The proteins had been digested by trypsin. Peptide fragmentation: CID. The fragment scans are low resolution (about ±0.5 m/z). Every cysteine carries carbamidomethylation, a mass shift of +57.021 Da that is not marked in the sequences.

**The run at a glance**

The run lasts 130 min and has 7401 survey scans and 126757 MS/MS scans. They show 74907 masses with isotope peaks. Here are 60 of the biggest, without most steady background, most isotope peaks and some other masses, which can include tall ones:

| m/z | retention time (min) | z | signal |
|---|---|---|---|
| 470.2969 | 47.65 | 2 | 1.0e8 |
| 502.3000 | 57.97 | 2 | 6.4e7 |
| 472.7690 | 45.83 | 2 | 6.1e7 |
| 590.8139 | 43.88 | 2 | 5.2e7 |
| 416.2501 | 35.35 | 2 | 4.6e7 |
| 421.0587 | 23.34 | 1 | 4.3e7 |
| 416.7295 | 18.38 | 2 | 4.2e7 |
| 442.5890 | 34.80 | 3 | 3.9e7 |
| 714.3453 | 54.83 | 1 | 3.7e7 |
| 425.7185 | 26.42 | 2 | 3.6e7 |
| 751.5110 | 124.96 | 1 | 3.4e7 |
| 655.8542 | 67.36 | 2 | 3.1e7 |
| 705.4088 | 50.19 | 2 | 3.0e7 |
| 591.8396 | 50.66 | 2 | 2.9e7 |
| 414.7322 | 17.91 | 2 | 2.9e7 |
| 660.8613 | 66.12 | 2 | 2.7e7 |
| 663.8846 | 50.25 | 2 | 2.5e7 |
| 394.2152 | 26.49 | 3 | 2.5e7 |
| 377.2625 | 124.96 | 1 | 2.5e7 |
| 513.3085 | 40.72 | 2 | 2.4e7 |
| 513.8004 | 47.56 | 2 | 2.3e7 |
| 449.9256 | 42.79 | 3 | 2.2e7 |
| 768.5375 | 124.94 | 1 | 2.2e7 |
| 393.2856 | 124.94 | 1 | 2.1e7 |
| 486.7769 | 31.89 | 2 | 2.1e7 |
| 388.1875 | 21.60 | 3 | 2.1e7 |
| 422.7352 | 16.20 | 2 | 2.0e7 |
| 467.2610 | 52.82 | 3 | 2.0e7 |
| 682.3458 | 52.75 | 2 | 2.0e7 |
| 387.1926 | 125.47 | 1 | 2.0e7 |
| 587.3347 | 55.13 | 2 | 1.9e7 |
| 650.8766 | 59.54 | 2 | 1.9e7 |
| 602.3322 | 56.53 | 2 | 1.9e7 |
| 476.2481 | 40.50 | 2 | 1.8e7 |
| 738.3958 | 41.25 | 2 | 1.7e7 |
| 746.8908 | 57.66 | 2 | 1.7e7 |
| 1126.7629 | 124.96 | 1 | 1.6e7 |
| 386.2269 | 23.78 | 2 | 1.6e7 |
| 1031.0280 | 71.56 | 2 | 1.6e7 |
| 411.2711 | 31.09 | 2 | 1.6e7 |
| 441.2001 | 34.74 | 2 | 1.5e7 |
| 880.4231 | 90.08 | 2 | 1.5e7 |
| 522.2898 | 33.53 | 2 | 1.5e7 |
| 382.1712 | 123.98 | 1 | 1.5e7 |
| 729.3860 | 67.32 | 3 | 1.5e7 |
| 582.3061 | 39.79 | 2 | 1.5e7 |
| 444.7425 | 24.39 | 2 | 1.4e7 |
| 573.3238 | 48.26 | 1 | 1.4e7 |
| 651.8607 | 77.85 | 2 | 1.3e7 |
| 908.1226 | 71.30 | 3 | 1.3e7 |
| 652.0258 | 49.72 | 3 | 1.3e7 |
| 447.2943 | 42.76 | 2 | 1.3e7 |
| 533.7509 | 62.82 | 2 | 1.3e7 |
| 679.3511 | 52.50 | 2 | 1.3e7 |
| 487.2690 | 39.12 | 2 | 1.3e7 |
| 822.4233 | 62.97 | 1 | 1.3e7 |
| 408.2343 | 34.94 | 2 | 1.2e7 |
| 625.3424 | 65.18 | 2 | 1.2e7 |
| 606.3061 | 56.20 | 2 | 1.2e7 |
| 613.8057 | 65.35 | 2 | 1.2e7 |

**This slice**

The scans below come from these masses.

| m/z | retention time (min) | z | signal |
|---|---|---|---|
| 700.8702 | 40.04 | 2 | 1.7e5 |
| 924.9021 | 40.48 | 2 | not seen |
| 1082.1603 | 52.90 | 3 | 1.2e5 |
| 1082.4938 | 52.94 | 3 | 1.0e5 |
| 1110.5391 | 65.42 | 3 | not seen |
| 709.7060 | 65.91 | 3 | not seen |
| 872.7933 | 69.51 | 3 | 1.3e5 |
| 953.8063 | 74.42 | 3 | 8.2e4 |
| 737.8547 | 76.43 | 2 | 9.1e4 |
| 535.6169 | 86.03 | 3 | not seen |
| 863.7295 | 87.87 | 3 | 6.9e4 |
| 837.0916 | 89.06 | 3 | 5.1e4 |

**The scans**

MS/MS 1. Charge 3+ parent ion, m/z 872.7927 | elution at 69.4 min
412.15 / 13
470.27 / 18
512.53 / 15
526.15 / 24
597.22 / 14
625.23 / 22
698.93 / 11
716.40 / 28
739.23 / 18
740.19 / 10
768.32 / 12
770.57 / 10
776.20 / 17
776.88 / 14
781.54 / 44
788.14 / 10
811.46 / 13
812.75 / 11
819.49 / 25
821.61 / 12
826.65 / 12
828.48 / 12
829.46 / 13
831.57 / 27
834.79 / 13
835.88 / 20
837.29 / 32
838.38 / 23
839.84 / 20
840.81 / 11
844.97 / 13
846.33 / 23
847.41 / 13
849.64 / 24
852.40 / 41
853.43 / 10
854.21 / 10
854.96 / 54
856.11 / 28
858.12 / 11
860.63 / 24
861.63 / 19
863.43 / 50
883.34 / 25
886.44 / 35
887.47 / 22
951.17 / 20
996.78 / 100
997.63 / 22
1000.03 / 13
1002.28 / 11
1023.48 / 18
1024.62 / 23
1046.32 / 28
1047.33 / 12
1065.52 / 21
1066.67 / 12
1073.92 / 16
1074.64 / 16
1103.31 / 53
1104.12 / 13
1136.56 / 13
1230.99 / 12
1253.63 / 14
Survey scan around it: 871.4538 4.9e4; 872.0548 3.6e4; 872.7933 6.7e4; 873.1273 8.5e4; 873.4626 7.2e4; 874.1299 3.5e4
Best hit: (-17.03)-QYHNVNINVAVQTEHGLFVPVVR
How sure: 99%
Competing matches: nothing close
Explained peaks: 412.15 is b3 | 470.27 is y4 | 526.15 is b4 | 625.23 is b5 | 716.40 is y6 | 739.23 is b6 | 740.19 is b6 13C | 776.88 is y14++ | 781.54 is y21+++ | 811.46 is y7-H2O | 829.46 is y7 | 852.40 is b7 | 853.43 is b7 13C | 886.44 is y8 | 887.47 is y8 13C | 951.17 is b17++ | 996.78 is y18++ | 1023.48 is y9 | 1024.62 is b18++ | 1046.32 is y19++ | 1065.52 is b9 | 1066.67 is b9 13C | 1073.92 is b19++ | 1103.31 is y20++ | 1136.56 is b10 | 1253.63 is y11

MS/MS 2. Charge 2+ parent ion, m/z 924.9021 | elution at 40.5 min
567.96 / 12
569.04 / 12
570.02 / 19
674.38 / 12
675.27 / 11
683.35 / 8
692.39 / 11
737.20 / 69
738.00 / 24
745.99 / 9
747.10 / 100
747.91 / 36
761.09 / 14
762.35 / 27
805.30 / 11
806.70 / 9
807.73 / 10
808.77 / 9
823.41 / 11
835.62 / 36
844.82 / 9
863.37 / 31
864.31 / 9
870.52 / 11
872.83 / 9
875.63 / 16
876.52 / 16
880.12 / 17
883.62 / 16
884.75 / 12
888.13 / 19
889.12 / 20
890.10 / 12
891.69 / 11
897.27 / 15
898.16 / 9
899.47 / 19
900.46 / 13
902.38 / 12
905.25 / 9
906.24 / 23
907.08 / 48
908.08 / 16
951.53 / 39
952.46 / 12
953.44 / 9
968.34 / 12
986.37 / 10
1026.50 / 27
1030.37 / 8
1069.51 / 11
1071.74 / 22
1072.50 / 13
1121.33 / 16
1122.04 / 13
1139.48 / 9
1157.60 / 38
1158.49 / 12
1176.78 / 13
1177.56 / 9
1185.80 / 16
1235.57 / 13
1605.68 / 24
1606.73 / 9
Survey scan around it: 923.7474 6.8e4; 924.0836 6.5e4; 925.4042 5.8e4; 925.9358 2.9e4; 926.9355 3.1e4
Best hit: TDTCTIMYTSGTTGDPK
How sure: 90%
Competing matches: nothing close
Explained peaks: 674.38 is b6-H2O | 692.39 is b6 | 762.35 is y8 | 805.30 is b7-H2O | 823.41 is b7 | 863.37 is y9 | 864.31 is y9 13C | 968.34 is b8-H2O | 986.37 is b8 | 1026.50 is y10 | 1069.51 is b9-H2O | 1139.48 is y11-H2O | 1157.60 is y11 | 1158.49 is y11 13C | 1605.68 is b15 | 1606.73 is b15 13C

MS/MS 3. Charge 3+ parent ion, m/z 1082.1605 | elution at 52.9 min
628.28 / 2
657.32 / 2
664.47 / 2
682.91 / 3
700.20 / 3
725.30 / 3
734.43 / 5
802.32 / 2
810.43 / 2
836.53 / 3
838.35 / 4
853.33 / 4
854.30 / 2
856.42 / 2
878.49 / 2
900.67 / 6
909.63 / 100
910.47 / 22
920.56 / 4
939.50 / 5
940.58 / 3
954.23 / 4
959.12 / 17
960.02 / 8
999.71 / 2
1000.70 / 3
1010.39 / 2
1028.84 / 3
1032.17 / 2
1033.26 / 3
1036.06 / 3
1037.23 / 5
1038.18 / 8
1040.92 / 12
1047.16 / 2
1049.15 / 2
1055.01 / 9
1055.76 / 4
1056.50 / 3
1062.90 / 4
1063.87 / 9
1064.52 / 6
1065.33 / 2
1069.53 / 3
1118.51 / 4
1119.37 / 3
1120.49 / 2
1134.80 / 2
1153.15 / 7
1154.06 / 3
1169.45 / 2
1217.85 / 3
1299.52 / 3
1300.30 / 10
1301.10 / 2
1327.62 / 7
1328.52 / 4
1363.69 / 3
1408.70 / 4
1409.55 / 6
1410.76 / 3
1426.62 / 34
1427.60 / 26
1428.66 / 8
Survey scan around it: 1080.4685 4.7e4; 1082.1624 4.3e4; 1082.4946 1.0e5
Best hit: AGTGDDEPPVETSAVPTEEQDPTSVNSEGLSK picked at isotope +1
How sure: 90%
Competing matches: nothing close
Explained peaks: 628.28 is b7-H2O | 725.30 is b8-H2O | 734.43 is y7 | 909.63 is y17++ | 920.56 is y9 | 939.50 is b10 | 940.58 is b10 13C | 959.12 is y18++ | 1038.18 is y20++ | 1063.87 is b21++ | 1118.51 is y11 | 1119.37 is y11 13C | 1153.15 is y22++ | 1169.45 is b12 | 1327.62 is b14 | 1328.52 is b14 13C | 1408.70 is b15-H2O | 1426.62 is b15 | 1427.60 is b15 13C

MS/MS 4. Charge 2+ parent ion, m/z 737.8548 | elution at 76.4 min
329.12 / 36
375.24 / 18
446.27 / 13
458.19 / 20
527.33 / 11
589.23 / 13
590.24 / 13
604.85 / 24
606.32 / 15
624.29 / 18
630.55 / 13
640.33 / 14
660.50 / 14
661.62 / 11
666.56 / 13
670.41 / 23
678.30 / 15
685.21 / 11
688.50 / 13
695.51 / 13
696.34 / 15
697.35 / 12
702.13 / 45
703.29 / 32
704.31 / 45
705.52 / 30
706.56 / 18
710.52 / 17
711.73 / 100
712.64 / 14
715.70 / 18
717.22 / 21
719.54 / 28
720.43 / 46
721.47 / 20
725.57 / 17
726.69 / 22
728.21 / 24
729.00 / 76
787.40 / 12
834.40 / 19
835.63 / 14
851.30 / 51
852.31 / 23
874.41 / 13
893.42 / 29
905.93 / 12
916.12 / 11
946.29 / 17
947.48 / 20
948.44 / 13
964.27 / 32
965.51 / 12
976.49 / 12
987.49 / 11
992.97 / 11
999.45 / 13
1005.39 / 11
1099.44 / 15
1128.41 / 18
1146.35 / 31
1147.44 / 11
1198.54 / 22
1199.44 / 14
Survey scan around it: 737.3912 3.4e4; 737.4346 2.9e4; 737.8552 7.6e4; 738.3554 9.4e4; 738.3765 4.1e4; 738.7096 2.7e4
Best hit: LYSFIFDMEPGR
How sure: 99%
Competing matches: nothing close
Explained peaks: 329.12 is y3 | 458.19 is y4 | 589.23 is y5 | 606.32 is b5-H2O | 624.29 is b5 | 704.31 is y6 | 729.00 is parent-H2O++ | 851.30 is y7 | 852.31 is y7 13C | 964.27 is y8 | 999.45 is b8-H2O | 1128.41 is b9-H2O | 1146.35 is b9 | 1147.44 is b9 13C | 1198.54 is y10 | 1199.44 is y10 13C

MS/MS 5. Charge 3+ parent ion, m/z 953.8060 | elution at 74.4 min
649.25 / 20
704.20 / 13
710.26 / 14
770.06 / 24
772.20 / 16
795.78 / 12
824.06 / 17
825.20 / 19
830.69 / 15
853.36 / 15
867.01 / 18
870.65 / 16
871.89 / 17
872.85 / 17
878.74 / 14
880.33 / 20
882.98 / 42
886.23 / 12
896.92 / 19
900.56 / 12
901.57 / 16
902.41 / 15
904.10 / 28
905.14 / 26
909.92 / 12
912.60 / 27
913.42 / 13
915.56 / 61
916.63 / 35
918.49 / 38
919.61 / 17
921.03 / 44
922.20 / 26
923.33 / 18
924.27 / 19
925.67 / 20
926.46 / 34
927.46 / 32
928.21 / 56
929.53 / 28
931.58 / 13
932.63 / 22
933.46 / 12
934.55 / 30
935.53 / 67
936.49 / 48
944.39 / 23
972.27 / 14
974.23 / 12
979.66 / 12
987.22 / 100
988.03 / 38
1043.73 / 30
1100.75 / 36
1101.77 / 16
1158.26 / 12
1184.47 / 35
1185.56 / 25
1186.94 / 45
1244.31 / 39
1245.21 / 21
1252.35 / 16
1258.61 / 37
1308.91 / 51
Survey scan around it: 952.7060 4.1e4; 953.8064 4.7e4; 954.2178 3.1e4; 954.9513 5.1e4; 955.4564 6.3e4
Best hit: LEEDGDNIDTTLSLALVDAARPGTTDR picked at isotope +1
How sure: 90%
Competing matches: nothing close
Explained peaks: 772.20 is y15++ | 886.23 is b8 | 900.56 is b17++ | 929.53 is y18++ | 944.39 is y9 | 987.22 is y19++ | 1043.73 is y20++ | 1100.75 is y21++ | 1158.26 is y22++ | 1184.47 is b23++ | 1186.94 is y23++ | 1244.31 is y24++ | 1308.91 is y25++

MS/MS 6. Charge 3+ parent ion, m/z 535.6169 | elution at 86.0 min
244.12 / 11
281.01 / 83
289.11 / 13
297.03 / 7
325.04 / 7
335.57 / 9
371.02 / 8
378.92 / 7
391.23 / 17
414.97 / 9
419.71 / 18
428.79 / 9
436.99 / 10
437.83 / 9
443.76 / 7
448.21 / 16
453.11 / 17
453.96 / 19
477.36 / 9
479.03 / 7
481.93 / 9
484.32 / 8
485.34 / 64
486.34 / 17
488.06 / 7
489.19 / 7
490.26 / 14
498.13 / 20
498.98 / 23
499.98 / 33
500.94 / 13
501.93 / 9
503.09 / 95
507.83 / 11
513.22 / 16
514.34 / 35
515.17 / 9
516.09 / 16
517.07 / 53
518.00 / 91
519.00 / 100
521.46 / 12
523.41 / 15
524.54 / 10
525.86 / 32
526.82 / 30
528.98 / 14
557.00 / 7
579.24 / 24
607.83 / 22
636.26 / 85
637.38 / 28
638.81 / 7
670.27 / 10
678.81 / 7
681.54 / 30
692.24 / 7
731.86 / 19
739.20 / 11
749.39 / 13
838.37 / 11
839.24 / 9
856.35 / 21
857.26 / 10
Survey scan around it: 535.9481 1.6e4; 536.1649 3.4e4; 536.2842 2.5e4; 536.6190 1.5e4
Best hit: AADLDIASVLGMGFPK
How sure: 90%
Competing matches: nothing close
Explained peaks: 244.12 is y2 | 371.02 is b4 | 391.23 is y3 | 419.71 is b9-H2O++ | 428.79 is b9++ | 448.21 is y4 | 485.34 is b10++ | 579.24 is y5 | 607.83 is b13++ | 636.26 is y6 | 637.38 is y6 13C | 670.27 is b7 | 681.54 is b14++ | 731.86 is y14++ | 749.39 is y7 | 838.37 is b9-H2O | 856.35 is b9 | 857.26 is b9 13C

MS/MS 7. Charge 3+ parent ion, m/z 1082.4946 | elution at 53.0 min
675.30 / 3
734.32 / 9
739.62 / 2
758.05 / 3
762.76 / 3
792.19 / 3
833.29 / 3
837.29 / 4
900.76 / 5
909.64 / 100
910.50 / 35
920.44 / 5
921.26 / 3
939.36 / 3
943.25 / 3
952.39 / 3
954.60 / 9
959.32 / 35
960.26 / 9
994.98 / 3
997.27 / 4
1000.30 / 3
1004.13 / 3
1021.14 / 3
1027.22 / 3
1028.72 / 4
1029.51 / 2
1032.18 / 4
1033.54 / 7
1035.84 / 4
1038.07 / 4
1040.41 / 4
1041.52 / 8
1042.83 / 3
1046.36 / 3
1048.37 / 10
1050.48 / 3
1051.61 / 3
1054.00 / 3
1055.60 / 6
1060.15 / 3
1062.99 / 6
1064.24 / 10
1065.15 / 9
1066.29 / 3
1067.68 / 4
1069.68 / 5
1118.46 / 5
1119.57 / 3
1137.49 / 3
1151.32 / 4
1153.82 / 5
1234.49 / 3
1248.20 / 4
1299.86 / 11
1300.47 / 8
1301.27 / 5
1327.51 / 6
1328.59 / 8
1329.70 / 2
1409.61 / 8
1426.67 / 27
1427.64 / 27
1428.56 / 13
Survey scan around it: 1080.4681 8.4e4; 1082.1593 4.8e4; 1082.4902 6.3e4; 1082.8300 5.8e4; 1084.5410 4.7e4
Best hit: AGTGDDEPPVETSAVPTEEQDPTSVNSEGLSK picked at isotope +2
How sure: 90%
Competing matches: nothing close
Explained peaks: 734.32 is y7 | 833.29 is y8 | 909.64 is y17++ | 920.44 is y9 | 939.36 is b10 | 959.32 is y18++ | 1038.07 is y20++ | 1118.46 is y11 | 1119.57 is y11 13C | 1299.86 is y25++ | 1327.51 is b14 | 1426.67 is b15 | 1427.64 is b15 13C

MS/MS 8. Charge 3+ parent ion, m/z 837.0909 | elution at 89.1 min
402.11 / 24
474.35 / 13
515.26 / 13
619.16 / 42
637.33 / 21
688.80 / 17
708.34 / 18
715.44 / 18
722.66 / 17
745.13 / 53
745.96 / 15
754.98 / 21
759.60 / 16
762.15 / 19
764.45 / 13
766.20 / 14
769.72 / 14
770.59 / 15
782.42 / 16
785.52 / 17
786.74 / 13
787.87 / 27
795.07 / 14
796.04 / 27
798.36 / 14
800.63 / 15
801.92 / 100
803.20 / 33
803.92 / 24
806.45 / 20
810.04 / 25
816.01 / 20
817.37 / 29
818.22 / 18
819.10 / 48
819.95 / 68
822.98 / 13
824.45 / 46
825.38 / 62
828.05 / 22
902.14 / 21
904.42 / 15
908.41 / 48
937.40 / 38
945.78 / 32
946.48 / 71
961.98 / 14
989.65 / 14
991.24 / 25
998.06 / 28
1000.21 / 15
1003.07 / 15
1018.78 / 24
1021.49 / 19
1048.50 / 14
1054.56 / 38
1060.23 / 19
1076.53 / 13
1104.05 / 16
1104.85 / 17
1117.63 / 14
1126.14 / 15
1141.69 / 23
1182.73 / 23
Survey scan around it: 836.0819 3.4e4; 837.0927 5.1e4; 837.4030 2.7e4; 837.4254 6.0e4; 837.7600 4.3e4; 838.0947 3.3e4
Best hit: NLYDLPTSPEFLFQEEALVQR
How sure: 90%
Competing matches: nothing close
Explained peaks: 402.11 is y3 | 515.26 is y4 | 619.16 is b5 | 715.44 is y6 | 754.98 is y12++ | 803.20 is y13++ | 817.37 is b7 | 818.22 is b7 13C | 824.45 is b14-H2O++ | 904.42 is b8 | 946.48 is y16++ | 998.06 is b17++ | 1054.56 is b18++ | 1060.23 is y18++ | 1104.05 is b19++ | 1141.69 is y19++

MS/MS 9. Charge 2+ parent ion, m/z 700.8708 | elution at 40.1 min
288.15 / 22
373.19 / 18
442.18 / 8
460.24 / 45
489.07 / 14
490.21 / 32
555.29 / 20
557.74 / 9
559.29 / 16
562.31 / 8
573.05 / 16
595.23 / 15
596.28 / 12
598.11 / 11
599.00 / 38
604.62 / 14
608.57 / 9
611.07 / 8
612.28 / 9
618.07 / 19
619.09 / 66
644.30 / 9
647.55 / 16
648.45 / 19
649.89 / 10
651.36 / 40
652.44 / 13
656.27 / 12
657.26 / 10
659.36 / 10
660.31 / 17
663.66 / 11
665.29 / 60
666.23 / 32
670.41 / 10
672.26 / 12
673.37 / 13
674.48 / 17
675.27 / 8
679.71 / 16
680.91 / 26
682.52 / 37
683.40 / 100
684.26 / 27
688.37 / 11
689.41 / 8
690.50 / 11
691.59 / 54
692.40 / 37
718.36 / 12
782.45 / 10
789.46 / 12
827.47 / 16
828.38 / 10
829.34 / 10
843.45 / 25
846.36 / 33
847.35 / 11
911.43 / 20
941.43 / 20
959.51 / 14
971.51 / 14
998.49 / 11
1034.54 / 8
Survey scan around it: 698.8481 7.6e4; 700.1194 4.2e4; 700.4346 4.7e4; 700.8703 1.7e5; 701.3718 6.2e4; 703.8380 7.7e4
Best hit: EAVAALGAVESQQK
How sure: 99%
Competing matches: nothing close
Explained peaks: 442.18 is b5 | 490.21 is y4 | 555.29 is b6 | 612.28 is b7 | 619.09 is y5 | 665.29 is b8-H2O | 666.23 is b8-H2O 13C | 683.40 is b8 | 684.26 is b8 13C | 691.59 is parent-H2O++ | 718.36 is y6 | 782.45 is b9 | 789.46 is y7 | 846.36 is y8 | 847.35 is y8 13C | 911.43 is b10 | 941.43 is y9-H2O | 959.51 is y9 | 998.49 is b11

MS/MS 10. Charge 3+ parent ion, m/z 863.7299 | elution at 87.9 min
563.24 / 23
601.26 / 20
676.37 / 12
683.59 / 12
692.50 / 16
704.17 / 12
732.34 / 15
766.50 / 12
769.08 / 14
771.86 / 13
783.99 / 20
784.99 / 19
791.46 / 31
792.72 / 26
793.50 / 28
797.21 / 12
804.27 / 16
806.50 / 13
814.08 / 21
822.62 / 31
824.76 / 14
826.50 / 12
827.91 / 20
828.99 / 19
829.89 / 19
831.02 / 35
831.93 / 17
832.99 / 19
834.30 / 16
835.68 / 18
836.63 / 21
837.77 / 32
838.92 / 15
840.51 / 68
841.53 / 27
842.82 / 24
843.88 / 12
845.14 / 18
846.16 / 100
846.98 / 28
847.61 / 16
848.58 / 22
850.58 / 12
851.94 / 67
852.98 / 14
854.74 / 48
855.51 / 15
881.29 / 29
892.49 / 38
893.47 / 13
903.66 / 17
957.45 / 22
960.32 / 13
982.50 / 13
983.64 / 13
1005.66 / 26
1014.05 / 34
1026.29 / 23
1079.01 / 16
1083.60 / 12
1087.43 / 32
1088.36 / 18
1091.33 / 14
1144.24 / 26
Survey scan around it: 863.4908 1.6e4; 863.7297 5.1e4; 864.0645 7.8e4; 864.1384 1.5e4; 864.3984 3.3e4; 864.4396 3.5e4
Best hit: MSQMEGGCPLDYNTITDLFLQR
How sure: 90%
Competing matches: nothing close
Explained peaks: 563.24 is y4 | 676.37 is y5 | 692.50 is y11++ | 791.46 is y6 | 806.50 is y13++ | 840.51 is b15-H2O++ | 854.74 is y14++ | 881.29 is b8 | 892.49 is y7 | 893.47 is y7 13C | 957.45 is b17++ | 960.32 is b9-H2O | 1005.66 is y8 | 1014.05 is b18++ | 1087.43 is b19++ | 1144.24 is b20++

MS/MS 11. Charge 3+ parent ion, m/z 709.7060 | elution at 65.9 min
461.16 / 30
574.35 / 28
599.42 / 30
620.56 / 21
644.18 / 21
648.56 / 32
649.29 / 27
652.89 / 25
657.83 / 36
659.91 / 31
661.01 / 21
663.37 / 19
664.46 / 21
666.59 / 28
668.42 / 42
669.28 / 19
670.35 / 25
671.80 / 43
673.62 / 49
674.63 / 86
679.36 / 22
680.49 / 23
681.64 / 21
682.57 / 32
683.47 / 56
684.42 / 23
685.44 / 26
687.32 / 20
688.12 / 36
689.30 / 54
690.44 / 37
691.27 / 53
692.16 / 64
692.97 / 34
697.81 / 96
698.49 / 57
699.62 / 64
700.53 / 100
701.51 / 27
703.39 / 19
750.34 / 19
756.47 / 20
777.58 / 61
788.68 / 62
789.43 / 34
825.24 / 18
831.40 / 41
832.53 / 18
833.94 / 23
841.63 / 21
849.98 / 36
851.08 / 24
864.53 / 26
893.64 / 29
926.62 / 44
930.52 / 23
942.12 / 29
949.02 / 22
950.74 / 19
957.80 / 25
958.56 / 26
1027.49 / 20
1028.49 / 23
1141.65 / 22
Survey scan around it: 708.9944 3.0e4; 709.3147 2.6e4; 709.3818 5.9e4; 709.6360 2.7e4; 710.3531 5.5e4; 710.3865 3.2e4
Best hit: VLTGDLVGDAQQVQELNATR
How sure: 90%
Competing matches: nothing close
Explained peaks: 461.16 is y4 | 574.35 is y5 | 599.42 is b6 or b12++ | 680.49 is b7-H2O | 685.44 is y6-H2O | 687.32 is y12++ | 698.49 is b7 | 703.39 is y6 | 777.58 is b15++ | 831.40 is y7 | 832.53 is y7 13C | 833.94 is b16++ | 926.62 is b18++ | 930.52 is y8

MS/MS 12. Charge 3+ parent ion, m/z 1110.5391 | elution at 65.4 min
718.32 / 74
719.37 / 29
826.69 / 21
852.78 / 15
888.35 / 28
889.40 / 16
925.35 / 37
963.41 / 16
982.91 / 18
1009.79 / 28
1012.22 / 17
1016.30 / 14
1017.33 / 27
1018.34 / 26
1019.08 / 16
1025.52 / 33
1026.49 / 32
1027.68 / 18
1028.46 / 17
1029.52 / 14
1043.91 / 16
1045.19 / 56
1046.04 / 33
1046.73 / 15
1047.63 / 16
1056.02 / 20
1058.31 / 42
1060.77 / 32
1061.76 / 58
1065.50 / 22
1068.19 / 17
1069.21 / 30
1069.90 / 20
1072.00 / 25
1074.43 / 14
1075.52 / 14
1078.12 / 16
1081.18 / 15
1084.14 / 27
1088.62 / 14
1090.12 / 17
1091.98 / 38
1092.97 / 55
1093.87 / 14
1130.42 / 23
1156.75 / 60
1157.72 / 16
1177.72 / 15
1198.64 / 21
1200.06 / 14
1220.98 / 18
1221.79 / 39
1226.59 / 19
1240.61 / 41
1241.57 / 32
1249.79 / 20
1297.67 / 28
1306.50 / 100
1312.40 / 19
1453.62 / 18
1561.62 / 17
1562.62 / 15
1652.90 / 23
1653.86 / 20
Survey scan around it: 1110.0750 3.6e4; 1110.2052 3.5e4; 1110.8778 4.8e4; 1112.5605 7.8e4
Best hit: AMGYGARPEPPLPPDASNTLYIEGLPANCTR picked at isotope +1
How sure: 90%
Competing matches: nothing close
Explained peaks: 718.32 is y6 | 719.37 is y6 13C | 888.35 is y8 | 889.40 is y8 13C | 1017.33 is y9 | 1045.19 is y19++ | 1130.42 is y10 | 1156.75 is b22++ | 1198.64 is y22++ | 1220.98 is b23++ | 1240.61 is b12 | 1241.57 is b12 13C | 1249.79 is b24++ | 1306.50 is b25++ | 1453.62 is y27++

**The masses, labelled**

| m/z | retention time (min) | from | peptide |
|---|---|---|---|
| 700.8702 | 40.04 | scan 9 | EAVAALGAVESQQK |
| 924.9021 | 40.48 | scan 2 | TDTCTIMYTSGTTGDPK |
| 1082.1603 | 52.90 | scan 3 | AGTGDDEPPVETSAVPTEEQDPTSVNSEGLSK picked at isotope +1 |
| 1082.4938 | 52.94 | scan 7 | AGTGDDEPPVETSAVPTEEQDPTSVNSEGLSK picked at isotope +2 |
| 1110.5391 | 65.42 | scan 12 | AMGYGARPEPPLPPDASNTLYIEGLPANCTR picked at isotope +1 |
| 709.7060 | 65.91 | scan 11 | VLTGDLVGDAQQVQELNATR |
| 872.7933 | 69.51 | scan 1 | (-17.03)-QYHNVNINVAVQTEHGLFVPVVR |
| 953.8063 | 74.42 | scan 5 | LEEDGDNIDTTLSLALVDAARPGTTDR picked at isotope +1 |
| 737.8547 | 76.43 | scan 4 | LYSFIFDMEPGR |
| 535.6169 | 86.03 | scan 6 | AADLDIASVLGMGFPK |
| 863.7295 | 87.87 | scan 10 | MSQMEGGCPLDYNTITDLFLQR |
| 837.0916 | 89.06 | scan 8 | NLYDLPTSPEFLFQEEALVQR |